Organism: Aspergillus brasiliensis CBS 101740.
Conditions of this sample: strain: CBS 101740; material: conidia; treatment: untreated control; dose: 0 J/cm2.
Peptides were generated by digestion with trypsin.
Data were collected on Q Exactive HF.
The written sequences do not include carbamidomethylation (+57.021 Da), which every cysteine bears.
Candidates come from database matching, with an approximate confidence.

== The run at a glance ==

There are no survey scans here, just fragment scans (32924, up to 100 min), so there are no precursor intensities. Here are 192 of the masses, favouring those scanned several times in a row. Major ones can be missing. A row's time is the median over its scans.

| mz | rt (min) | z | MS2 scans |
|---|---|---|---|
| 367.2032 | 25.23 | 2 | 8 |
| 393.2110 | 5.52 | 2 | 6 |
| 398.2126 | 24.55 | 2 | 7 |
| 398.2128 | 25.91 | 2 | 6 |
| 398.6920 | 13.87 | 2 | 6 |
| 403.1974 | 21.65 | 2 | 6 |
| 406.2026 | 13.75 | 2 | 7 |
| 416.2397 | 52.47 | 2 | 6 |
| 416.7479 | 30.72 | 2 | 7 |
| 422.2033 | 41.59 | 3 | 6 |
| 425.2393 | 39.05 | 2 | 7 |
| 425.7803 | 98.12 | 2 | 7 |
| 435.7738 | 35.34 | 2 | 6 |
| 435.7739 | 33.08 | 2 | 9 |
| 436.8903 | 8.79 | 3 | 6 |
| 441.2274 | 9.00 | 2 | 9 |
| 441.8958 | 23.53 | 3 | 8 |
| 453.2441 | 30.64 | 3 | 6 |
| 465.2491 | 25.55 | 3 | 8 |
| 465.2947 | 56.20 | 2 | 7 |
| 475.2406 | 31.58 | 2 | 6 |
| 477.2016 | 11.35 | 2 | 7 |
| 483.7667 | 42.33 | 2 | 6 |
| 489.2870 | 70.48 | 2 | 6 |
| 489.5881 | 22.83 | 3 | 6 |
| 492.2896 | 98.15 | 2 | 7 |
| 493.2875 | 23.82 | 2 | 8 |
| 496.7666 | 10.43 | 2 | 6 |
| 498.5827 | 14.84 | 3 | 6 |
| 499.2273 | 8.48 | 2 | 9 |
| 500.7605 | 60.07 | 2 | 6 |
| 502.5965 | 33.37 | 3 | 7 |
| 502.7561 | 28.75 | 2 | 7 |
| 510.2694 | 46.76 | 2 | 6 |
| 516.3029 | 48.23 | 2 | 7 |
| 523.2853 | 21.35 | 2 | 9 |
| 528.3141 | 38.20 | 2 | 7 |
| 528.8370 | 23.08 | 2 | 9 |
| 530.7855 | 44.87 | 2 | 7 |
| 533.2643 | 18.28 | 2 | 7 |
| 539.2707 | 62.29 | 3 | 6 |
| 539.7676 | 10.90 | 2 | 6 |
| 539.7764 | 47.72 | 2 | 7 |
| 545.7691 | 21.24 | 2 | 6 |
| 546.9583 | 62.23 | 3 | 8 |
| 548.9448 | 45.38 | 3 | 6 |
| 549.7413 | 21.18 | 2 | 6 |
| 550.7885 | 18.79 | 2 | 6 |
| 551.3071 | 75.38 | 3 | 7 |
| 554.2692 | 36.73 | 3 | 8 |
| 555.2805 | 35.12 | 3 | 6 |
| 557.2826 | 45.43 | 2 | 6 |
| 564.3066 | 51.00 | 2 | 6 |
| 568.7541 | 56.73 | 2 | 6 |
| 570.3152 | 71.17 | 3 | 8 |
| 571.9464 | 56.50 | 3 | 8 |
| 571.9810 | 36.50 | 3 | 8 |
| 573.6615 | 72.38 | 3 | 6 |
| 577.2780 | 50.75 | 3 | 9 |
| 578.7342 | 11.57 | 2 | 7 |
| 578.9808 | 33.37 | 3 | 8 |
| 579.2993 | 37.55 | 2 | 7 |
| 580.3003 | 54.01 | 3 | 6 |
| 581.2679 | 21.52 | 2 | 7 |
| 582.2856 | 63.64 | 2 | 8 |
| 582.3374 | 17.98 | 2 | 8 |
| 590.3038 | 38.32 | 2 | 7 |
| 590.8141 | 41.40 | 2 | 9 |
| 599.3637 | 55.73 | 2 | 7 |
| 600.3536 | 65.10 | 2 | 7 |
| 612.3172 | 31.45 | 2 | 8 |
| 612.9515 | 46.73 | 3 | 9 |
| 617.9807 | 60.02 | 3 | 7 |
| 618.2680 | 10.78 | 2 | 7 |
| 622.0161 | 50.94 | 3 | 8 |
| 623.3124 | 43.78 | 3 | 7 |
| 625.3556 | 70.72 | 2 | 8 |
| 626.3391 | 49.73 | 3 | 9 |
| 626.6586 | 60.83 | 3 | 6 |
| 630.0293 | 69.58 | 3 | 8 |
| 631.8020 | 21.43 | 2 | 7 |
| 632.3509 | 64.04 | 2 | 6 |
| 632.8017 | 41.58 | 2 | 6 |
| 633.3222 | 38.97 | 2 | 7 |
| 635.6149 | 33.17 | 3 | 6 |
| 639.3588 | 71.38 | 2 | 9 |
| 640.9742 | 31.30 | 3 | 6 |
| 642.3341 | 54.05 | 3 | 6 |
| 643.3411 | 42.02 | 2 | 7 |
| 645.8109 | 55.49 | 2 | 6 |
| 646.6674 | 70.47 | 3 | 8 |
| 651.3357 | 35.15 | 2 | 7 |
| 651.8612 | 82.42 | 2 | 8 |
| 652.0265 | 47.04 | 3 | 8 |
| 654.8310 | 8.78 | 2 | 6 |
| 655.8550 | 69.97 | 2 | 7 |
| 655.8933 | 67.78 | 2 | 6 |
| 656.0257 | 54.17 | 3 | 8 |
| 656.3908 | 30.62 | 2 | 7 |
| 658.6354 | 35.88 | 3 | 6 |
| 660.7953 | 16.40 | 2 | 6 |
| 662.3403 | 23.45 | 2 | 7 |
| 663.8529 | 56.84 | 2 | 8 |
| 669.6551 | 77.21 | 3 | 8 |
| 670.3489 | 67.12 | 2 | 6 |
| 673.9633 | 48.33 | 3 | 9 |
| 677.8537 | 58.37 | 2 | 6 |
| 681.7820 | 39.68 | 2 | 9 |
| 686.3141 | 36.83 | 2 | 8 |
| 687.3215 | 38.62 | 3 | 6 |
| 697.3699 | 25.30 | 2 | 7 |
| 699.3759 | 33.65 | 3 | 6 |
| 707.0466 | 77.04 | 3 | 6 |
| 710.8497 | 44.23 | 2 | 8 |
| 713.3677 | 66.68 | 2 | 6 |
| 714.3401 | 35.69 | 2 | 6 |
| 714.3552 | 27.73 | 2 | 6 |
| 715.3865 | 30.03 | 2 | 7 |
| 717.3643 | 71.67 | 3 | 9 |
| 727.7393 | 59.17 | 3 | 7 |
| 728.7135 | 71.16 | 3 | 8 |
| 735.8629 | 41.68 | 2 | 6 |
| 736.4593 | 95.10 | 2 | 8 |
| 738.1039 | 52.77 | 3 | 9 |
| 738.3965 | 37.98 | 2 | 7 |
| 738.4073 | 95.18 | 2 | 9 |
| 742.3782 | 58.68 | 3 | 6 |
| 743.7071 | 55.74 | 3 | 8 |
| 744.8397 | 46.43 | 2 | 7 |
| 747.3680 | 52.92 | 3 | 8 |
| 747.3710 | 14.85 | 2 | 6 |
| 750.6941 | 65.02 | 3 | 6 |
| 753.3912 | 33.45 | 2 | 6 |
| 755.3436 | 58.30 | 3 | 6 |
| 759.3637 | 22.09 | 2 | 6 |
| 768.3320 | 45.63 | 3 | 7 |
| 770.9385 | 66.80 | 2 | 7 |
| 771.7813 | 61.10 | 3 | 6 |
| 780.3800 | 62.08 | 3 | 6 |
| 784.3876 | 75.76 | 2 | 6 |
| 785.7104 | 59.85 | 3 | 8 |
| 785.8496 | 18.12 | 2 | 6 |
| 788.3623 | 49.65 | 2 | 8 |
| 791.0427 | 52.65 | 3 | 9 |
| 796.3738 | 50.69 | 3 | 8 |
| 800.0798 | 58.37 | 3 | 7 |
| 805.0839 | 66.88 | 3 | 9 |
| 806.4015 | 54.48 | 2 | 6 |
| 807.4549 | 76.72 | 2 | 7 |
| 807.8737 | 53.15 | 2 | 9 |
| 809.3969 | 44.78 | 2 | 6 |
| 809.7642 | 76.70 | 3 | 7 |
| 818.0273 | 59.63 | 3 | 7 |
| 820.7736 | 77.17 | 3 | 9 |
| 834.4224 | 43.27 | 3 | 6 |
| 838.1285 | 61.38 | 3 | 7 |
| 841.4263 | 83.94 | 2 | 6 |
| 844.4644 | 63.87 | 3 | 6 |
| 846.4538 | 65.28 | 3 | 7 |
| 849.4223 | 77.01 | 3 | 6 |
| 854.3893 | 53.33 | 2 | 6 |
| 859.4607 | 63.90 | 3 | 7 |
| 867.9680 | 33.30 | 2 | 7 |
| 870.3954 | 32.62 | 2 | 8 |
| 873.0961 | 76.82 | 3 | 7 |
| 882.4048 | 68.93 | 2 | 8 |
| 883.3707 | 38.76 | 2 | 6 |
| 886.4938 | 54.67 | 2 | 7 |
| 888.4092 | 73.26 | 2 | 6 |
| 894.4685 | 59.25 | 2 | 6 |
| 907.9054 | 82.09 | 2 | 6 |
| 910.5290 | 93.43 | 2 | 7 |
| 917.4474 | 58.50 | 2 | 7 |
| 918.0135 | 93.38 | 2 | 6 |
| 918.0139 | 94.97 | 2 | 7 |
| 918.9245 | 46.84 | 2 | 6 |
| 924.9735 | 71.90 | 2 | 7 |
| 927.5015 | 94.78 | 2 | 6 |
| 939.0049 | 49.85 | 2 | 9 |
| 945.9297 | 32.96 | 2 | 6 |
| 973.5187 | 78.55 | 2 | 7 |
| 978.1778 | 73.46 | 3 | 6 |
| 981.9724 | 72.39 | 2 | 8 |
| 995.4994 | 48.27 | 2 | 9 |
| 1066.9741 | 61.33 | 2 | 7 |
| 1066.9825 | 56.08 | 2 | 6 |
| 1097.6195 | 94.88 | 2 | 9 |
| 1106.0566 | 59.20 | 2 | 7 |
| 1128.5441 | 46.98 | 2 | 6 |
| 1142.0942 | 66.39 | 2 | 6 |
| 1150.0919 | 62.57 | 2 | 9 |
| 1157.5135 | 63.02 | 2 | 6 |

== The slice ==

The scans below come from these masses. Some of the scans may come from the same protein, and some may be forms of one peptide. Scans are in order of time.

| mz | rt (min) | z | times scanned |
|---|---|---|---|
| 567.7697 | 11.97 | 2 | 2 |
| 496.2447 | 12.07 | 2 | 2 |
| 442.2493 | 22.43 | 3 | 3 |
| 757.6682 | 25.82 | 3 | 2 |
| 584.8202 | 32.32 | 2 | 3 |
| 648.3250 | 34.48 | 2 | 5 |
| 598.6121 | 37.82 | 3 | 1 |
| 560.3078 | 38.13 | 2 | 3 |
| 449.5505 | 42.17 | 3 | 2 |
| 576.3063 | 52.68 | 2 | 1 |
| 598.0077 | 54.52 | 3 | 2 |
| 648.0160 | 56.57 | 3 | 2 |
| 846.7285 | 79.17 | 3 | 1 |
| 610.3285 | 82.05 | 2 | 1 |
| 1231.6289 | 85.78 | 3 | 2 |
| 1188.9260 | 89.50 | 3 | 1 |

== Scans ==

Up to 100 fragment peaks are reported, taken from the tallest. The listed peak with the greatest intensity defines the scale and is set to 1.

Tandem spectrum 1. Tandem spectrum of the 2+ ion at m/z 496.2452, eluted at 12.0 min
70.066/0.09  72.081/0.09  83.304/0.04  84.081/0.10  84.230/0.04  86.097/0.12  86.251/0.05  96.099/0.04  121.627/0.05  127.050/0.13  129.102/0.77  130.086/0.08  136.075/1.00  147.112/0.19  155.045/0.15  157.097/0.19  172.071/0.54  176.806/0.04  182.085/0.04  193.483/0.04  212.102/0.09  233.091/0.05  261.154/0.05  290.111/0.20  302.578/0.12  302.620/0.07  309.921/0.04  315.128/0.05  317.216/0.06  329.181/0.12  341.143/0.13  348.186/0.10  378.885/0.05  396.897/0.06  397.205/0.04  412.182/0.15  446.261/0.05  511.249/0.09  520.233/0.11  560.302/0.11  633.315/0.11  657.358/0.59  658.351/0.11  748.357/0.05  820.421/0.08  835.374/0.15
Matched peaks: 147.112 (y1+ +K) | 317.216 (y3+ +AV) | 446.261 (y4+ +E) | 560.302 (y5+ +N) | 657.358 (y6+ +P) | 329.181 (y6++) | 820.421 (y7+ +Y) | 172.071 (b2+ +GN) | 129.102 (y1-H2O+) | 130.086 (y1-NH3+) | 155.045 (b2-NH3+) | 212.102 (int(PN)) | 315.128 (int(NEA)) | 341.143 (int(PNE)) | 412.182 (int(PNEA)) | 511.249 (int(PNEAV)) | 70.066 (P immonium) | 72.081 (V immonium) | 84.081 (K-NH3 immonium) | 136.075 (Y immonium)
ID: GNYPNEAVK (prob. 99%)
From: Pyruvate kinase (ASPBRDRAFT_29814, A0A1L9UMT3)

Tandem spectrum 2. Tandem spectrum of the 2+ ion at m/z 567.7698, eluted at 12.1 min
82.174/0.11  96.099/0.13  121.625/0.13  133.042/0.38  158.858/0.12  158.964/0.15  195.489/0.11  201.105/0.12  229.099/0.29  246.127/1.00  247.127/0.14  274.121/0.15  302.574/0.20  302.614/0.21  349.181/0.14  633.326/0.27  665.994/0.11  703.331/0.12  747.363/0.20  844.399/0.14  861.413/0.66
Matched peaks: 349.181 (y3+ +SSR) | 633.326 (y6+ +GNI) | 747.363 (y7+ +N) | 861.413 (y8+ +N) | 274.121 (b2+ +CL) | 133.042 (a1+) | 246.127 (a2+)
ID: CLNNGNISSR (prob. 90%)
From: Pyruvate kinase (ASPBRDRAFT_29814, A0A1L9UMT3)

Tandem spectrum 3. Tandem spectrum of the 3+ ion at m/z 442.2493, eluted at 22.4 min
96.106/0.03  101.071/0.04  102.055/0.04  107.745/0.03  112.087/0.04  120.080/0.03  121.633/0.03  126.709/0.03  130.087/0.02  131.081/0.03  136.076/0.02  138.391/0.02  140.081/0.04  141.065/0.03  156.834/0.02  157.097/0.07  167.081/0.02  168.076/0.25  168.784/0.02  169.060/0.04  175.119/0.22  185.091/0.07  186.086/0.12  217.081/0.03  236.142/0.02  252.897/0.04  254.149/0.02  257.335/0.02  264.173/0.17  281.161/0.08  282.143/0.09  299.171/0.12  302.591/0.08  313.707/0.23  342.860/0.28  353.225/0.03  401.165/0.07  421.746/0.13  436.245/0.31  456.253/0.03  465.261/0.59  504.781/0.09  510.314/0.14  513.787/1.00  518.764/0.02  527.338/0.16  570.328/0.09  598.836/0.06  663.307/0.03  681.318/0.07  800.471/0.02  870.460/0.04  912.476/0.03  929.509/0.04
Matched peaks: 175.119 (y1+ +R) | 527.338 (y4+ +PVR) | 264.173 (y4++) | 313.707 (y5++ +V) | 421.746 (y7++ +SE) | 929.509 (y8+ +S) | 465.261 (y8++) | 513.787 (y9++ +P) | 342.860 (y9+++) | 570.328 (y10++ +L) | 598.836 (y11++ +G) | 186.086 (b2+ +QG) | 299.171 (b3+ +L) | 510.314 (y4-NH3+) | 456.253 (y8-H2O++) | 504.781 (y9-H2O++) | 168.076 (b2-H2O+) | 169.060 (b2-NH3+) | 281.161 (b3-H2O+) | 282.143 (b3-NH3+) | 681.318 (b7-H2O+) | 101.071 (a1+) | 436.245 (parent-H2O+++) | 157.097 (int(PS-CO)) | 167.081 (int(PS-H2O)) | 185.091 (int(PS)) | 217.081 (int(SE)) | 353.225 (int(PVR)) | 401.165 (int(PSSE)) | 102.055 (E immonium) | 112.087 (R-NH3 immonium)
ID: QGLPSSEVPVRR (prob. 99%)
From: Plasma membrane ATPase (ASPBRDRAFT_131155, A0A1L9UCL1)

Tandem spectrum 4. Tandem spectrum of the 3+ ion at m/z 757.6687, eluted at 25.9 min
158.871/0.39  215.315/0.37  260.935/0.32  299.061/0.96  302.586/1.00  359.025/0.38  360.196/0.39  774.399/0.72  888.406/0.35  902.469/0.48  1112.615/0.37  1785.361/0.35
Matched peaks: 360.196 (y3+ +NAR) | 774.399 (y7+) | 902.469 (y8+ +Q) | 888.406 (y15++)
ID: M[Oxidation]NFSHGSYEYHQSVIDNAR (prob. 60%); or another sequence or form (prob. 40%)
From: Pyruvate kinase (ASPBRDRAFT_29814, A0A1L9UMT3), if the peptide is right

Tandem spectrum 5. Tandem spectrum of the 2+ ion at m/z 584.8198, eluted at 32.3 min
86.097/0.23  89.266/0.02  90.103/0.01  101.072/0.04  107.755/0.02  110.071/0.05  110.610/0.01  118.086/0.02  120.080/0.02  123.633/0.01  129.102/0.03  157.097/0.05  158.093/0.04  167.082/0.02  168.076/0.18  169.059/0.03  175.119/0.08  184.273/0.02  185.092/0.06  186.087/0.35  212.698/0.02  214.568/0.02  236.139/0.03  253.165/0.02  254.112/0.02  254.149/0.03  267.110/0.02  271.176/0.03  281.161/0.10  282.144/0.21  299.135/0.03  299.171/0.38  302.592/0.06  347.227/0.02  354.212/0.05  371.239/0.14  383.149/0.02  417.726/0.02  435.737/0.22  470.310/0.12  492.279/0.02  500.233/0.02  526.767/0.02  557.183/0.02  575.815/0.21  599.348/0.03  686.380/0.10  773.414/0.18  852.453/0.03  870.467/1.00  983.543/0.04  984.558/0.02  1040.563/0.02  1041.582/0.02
Relative to scan 3, this peptide measures about 156.10 Da lighter. Shared peaks include that scan's b2+, b3+ and y1+. Moved by the same mass, divided by the ion's charge: that scan's y4+ to 371.239 (y3+ here), y8+ to 773.414 (y7+ here), y9++ to 435.737 (y8++ here), y10++ to 492.279 (y9++ here).
Matched peaks: 175.119 (y1+ +R) | 371.239 (y3+ +PV) | 470.310 (y4+ +V) | 599.348 (y5+ +E) | 686.380 (y6+ +S) | 773.414 (y7+ +S) | 870.467 (y8+ +P) | 435.737 (y8++) | 983.543 (y9+ +L) | 492.279 (y9++) | 1040.563 (y10+ +G) | 186.087 (b2+ +QG) | 299.171 (b3+ +L) | 354.212 (y3-NH3+) | 852.453 (y8-H2O+) | 168.076 (b2-H2O+) | 169.059 (b2-NH3+) | 281.161 (b3-H2O+) | 282.144 (b3-NH3+) | 101.072 (a1+) | 158.093 (a2+) | 271.176 (a3+) | 575.815 (parent-H2O++) | 157.097 (int(PS-CO)) | 167.082 (int(PS-H2O)) | 185.092 (int(PS)) | 500.233 (int(PSSEV)) | 86.097 (L/I immonium)
ID: QGLPSSEVPVR (prob. 99%)
From: Plasma membrane ATPase (ASPBRDRAFT_131155, A0A1L9UCL1)

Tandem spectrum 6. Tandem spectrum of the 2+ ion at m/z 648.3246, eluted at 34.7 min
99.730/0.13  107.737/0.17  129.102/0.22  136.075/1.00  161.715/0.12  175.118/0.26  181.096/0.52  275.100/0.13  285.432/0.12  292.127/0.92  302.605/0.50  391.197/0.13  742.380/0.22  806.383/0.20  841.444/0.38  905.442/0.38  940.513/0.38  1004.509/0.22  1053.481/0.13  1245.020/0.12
Matched peaks: 175.118 (y1+ +R) | 806.383 (y6+) | 905.442 (y7+ +V) | 1004.509 (y8+ +V) | 292.127 (b2+ +YQ) | 391.197 (b3+ +V) | 742.380 (y6-CH4SO+) | 841.444 (y7-CH4SO+) | 940.513 (y8-CH4SO+) | 275.100 (b2-NH3+) | 136.075 (Y immonium)
ID: YQVVQM[Oxidation]LQDR (prob. 90%)
From: Plasma membrane ATPase (ASPBRDRAFT_131155, A0A1L9UCL1)

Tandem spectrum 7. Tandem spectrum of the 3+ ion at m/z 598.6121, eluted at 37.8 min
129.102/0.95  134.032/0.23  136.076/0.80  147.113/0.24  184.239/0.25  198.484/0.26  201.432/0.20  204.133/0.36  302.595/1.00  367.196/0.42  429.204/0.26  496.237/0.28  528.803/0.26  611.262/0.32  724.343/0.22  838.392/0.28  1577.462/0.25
Matched peaks: 147.113 (y1+ +K) | 204.133 (y2+ +G) | 367.196 (y3+ +Y) | 496.237 (y4+ +E) | 611.262 (y5+ +D) | 724.343 (y6+ +L) | 838.392 (y7+ +N) | 129.102 (y1-H2O+) | 136.076 (Y immonium)
ID: VSYKEDYANLDEYGK (prob. 99%)
From: Plasma membrane ATPase (ASPBRDRAFT_131155, A0A1L9UCL1)

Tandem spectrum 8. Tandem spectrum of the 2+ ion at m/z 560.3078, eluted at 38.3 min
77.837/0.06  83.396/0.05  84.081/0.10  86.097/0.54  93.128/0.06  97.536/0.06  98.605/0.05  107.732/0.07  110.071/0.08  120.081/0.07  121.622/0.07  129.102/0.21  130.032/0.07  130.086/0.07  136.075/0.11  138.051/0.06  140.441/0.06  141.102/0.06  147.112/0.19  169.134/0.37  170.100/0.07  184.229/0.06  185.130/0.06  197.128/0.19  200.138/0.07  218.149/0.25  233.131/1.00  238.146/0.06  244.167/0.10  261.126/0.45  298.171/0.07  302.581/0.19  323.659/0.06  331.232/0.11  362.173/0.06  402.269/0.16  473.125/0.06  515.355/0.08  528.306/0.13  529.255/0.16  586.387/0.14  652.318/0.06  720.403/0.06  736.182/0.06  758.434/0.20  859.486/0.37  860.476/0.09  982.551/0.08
Matched peaks: 147.112 (y1+ +K) | 218.149 (y2+ +A) | 331.232 (y3+ +I) | 402.269 (y4+ +A) | 515.355 (y5+ +I) | 586.387 (y6+ +A) | 758.434 (y8+ +GD) | 859.486 (y9+ +T) | 261.126 (b2+ +M[Oxidation]L) | 362.173 (b3+ +T) | 129.102 (y1-H2O+) | 130.086 (y1-NH3+) | 200.138 (y2-H2O+) | 197.128 (b2-CH4SO+) | 233.131 (a2+) | 528.306 (parent-CH4SO++) | 84.081 (K-NH3 immonium) | 86.097 (L/I immonium)
ID: M[Oxidation]LTGDAIAIAK (prob. 50%); or M[Oxidation]LTGDALAIAK (prob. 50%)
From: Plasma membrane ATPase (ASPBRDRAFT_131155, A0A1L9UCL1)

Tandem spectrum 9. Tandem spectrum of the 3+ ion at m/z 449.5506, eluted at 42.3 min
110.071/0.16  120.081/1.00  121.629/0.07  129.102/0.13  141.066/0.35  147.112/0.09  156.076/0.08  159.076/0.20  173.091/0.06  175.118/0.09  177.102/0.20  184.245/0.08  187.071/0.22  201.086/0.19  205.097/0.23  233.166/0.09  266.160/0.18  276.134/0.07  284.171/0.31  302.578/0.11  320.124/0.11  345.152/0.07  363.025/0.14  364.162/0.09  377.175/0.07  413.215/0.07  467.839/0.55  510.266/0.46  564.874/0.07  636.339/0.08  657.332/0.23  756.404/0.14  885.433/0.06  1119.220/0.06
Matched peaks: 147.112 (y1+ +K) | 284.171 (y2+ +H) | 413.215 (y3+ +E) | 510.266 (y4+ +P) | 657.332 (y5+ +F) | 756.404 (y6+ +V) | 885.433 (y7+ +E) | 187.071 (b2+ +AD) | 129.102 (y1-H2O+) | 266.160 (y2-H2O+) | 159.076 (a2+) | 173.091 (int(AE-CO)) | 177.102 (int(GF-CO)) | 201.086 (int(AE)) | 205.097 (int(GF)) | 276.134 (int(GFA)) | 320.124 (int(DGF)) | 364.162 (int(PEH)) | 110.071 (H immonium) | 120.081 (F immonium)
ID: ADGFAEVFPEHK (prob. 99%)
From: Plasma membrane ATPase (ASPBRDRAFT_131155, A0A1L9UCL1)

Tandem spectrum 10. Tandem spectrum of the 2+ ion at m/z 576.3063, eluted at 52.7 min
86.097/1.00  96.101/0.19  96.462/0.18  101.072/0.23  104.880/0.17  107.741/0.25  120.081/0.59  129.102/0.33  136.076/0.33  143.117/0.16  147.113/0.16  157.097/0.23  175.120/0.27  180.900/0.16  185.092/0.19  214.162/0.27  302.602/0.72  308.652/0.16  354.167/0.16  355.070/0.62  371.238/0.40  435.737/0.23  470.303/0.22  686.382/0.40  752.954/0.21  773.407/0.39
Against scan 5, the neutral mass is about 17.03 Da lighter. Shared peaks include that scan's y1+, y3+, y4+, y6+, y7+ and y8++.
Matched peaks: 175.120 (y1+ +R) | 371.238 (y3+ +PV) | 470.303 (y4+ +V) | 686.382 (y6+ +SE) | 773.407 (y7+ +S) | 435.737 (y8++ +P) | 86.097 (L/I immonium) | 101.072 (Q immonium)
ID: [Gln->pyro-Glu]-QGLPSSEVPVR (prob. 99%)
From: Plasma membrane ATPase (ASPBRDRAFT_131155, A0A1L9UCL1)

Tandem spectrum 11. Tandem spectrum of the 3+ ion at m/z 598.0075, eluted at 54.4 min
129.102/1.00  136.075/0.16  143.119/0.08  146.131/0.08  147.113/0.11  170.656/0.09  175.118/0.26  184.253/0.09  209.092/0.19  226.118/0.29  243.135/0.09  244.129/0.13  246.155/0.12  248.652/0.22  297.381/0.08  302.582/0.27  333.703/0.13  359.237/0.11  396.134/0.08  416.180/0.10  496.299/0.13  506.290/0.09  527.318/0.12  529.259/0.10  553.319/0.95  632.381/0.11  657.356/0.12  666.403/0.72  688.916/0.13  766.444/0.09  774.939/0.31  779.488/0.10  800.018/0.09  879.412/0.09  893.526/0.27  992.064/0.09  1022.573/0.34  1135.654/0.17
Matched peaks: 175.118 (y1+ +R) | 246.155 (y2+ +A) | 359.237 (y3+ +L) | 496.299 (y4+ +H) | 248.652 (y4++) | 553.319 (y5+ +G) | 666.403 (y6+ +L) | 333.703 (y6++) | 779.488 (y7+ +L) | 893.526 (y8+ +N) | 1022.573 (y9+ +E) | 1135.654 (y10+ +I) | 632.381 (y11++ +K) | 688.916 (y12++ +L) | 774.939 (y14++ +GD) | 244.129 (b2+ +DK) | 416.180 (b4+ +GD) | 529.259 (b5+ +L) | 657.356 (b6+ +K) | 226.118 (b2-H2O+) | 243.135 (int(IE))
ID: DKGDLKIENLLGHLAR (prob. 99%)
From: Plasma membrane ATPase (ASPBRDRAFT_131155, A0A1L9UCL1)

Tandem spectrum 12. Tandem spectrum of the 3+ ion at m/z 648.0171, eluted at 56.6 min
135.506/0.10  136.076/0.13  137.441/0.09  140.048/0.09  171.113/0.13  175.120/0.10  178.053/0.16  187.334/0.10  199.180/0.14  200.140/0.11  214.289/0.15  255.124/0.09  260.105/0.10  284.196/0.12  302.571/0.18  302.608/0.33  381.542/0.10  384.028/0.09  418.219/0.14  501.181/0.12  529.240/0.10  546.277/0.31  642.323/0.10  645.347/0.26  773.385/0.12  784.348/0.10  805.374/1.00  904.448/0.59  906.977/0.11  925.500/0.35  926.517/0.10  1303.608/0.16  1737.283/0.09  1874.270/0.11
Matched peaks: 175.120 (y1+ +R) | 418.219 (y3+ +GW) | 546.277 (y4+ +Q) | 645.347 (y5+ +V) | 805.374 (y6+ +C) | 904.448 (y7+ +V) | 1303.608 (y11+) | 773.385 (y13++ +NK) | 171.113 (b2+ +LG) | 284.196 (b3+ +I) | 925.500 (b9+) | 260.105 (int(VC))
ID: LGIINKGDNIVCVQGWR (prob. 99%)
From: Pyruvate kinase (ASPBRDRAFT_29814, A0A1L9UMT3)

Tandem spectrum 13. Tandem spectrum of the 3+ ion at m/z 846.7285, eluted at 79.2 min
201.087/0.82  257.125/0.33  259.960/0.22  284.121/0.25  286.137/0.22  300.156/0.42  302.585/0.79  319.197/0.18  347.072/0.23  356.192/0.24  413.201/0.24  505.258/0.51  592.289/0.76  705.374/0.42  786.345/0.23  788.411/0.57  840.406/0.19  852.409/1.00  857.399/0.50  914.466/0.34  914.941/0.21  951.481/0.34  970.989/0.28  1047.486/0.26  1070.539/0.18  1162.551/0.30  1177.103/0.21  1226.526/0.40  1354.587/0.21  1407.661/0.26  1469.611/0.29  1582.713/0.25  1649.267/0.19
Matched peaks: 319.197 (y3+ +TAK) | 505.258 (y5+ +GE) | 592.289 (y6+ +S) | 705.374 (y7+ +L) | 852.409 (y8+ +M[Oxidation]) | 951.481 (y9+ +V) | 1226.526 (y11+ +DC) | 1354.587 (y13+ +GA) | 1469.611 (y14+ +D) | 1582.713 (y15+ +L) | 201.087 (b2+ +AE) | 300.156 (b3+ +V) | 786.345 (b8+) | 857.399 (b9+ +A) | 788.411 (y8-CH4SO+) | 257.125 (int(ANA)) | 286.137 (int(DVA)) | 356.192 (int(VANA))
ID: AEVSDVANAVLDGADCVM[Oxidation]LSGETAK (prob. 99%)
From: Pyruvate kinase (ASPBRDRAFT_29814, A0A1L9UMT3)

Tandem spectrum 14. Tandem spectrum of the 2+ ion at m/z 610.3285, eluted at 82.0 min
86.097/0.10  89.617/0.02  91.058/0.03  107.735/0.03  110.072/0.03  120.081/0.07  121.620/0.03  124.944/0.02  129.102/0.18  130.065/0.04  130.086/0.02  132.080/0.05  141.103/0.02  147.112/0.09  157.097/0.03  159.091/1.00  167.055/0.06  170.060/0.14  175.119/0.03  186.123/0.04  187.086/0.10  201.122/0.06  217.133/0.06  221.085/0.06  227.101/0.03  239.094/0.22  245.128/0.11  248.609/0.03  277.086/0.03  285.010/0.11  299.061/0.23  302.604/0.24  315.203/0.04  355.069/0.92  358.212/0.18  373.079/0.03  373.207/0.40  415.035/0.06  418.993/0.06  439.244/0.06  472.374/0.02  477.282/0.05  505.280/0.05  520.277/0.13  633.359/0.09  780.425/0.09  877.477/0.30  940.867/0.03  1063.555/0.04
Matched peaks: 147.112 (y1+ +K) | 373.207 (y3+ +PE) | 520.277 (y4+ +F) | 633.359 (y5+ +L) | 780.425 (y6+ +F) | 877.477 (y7+ +P) | 439.244 (y7++) | 1063.555 (y8+ +W) | 157.097 (b2+ +GV) | 130.086 (y1-NH3+) | 129.102 (a2+) | 217.133 (int(PF-CO)) | 227.101 (int(PE)) | 245.128 (int(PF)) | 358.212 (int(PFL)) | 505.280 (int(PFLF)) | 86.097 (L/I immonium) | 120.081 (F immonium) | 159.091 (W immonium)
ID: GVWPFLFPEK (prob. 99%)
From: Pyruvate kinase (ASPBRDRAFT_29814, A0A1L9UMT3)

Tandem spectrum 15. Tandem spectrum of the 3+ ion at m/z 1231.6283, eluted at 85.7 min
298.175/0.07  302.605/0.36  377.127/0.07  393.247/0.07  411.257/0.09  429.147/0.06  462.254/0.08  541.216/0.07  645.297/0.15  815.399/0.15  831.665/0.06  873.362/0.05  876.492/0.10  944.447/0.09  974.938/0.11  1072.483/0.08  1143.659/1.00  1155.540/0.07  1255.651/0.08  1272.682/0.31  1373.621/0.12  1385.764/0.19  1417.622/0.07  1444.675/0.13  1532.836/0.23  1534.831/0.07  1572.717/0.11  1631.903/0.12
Matched peaks: 462.254 (y4+) | 876.492 (y8+) | 1143.659 (y11+ +PGL) | 1272.682 (y12+ +E) | 1385.764 (y13+ +L) | 1532.836 (y14+ +F) | 1631.903 (y15+ +V) | 645.297 (b6+) | 815.399 (b8+ +AV) | 944.447 (b9+ +E) | 1373.621 (b14+) | 1444.675 (b15+ +A) | 1572.717 (b16+ +Q) | 974.938 (b20++) | 1255.651 (y12-NH3+) | 1155.540 (b12-H2O+) | 1072.483 (b22-NH3++) | 377.127 (int(SSSD))
ID: KADCGIAVEGATEAAQSSSDIVFLEPGLSTIIDSIK (prob. 90%)
From: Plasma membrane ATPase (ASPBRDRAFT_131155, A0A1L9UCL1)

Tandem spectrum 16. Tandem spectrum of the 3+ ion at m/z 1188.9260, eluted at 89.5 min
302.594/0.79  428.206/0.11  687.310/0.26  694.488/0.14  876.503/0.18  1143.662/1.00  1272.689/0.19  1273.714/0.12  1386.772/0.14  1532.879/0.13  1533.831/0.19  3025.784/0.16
Compared with scan 15, the neutral mass is about 128.11 Da lighter. Recurring here: scan 15's y8+, y11+ and y12+.
Matched peaks: 876.503 (y8+) | 1143.662 (y11+ +PGL) | 1272.689 (y12+ +E) | 1532.879 (y14+ +FL) | 687.310 (b7+)
ID: ADCGIAVEGATEAAQSSSDIVFLEPGLSTIIDSIK (prob. 60%); or another sequence or form (prob. 40%)
From: Plasma membrane ATPase (ASPBRDRAFT_131155, A0A1L9UCL1), if the peptide is right

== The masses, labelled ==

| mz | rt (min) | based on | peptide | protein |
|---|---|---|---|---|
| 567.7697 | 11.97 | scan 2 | CLNNGNISSR | Pyruvate kinase (A0A1L9UMT3) |
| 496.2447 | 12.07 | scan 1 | GNYPNEAVK | Pyruvate kinase (A0A1L9UMT3) |
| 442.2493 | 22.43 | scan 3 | QGLPSSEVPVRR | Plasma membrane ATPase (A0A1L9UCL1) |
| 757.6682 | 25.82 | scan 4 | M[Oxidation]NFSHGSYEYHQSVIDNAR (uncertain) | Pyruvate kinase (A0A1L9UMT3), if the peptide is right |
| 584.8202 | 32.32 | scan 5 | QGLPSSEVPVR | Plasma membrane ATPase (A0A1L9UCL1) |
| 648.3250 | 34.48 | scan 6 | YQVVQM[Oxidation]LQDR | Plasma membrane ATPase (A0A1L9UCL1) |
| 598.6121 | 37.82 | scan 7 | VSYKEDYANLDEYGK | Plasma membrane ATPase (A0A1L9UCL1) |
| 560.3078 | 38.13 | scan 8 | M[Oxidation]LTGDAIAIAK (I or L uncertain) | Plasma membrane ATPase (A0A1L9UCL1) |
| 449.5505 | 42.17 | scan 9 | ADGFAEVFPEHK | Plasma membrane ATPase (A0A1L9UCL1) |
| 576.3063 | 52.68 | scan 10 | [Gln->pyro-Glu]-QGLPSSEVPVR | Plasma membrane ATPase (A0A1L9UCL1) |
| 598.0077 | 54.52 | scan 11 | DKGDLKIENLLGHLAR | Plasma membrane ATPase (A0A1L9UCL1) |
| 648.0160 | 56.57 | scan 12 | LGIINKGDNIVCVQGWR | Pyruvate kinase (A0A1L9UMT3) |
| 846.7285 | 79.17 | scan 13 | AEVSDVANAVLDGADCVM[Oxidation]LSGETAK | Pyruvate kinase (A0A1L9UMT3) |
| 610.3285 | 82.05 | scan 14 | GVWPFLFPEK | Pyruvate kinase (A0A1L9UMT3) |
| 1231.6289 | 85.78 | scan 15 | KADCGIAVEGATEAAQSSSDIVFLEPGLSTIIDSIK | Plasma membrane ATPase (A0A1L9UCL1) |
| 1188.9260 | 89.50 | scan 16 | ADCGIAVEGATEAAQSSSDIVFLEPGLSTIIDSIK (uncertain) | Plasma membrane ATPase (A0A1L9UCL1), if the peptide is right |

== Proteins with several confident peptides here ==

- Scans 1, 2, 12, 13 and 14: 5 peptides of Pyruvate kinase (ASPBRDRAFT_29814, A0A1L9UMT3). These scans cover residues 181-190, 327-360, 452-461 and 488-504 of its 526 residues. Scan 4 may belong here too.
- Scans 3, 5, 6, 7, 8, 9, 10, 11 and 15: 8 peptides of Plasma membrane ATPase (ASPBRDRAFT_131155, A0A1L9UCL1). These scans cover residues 35-49, 108-119, 630-640, 675-696, 715-750 and 974-989 of its 1016 residues. Scan 16 may belong here too.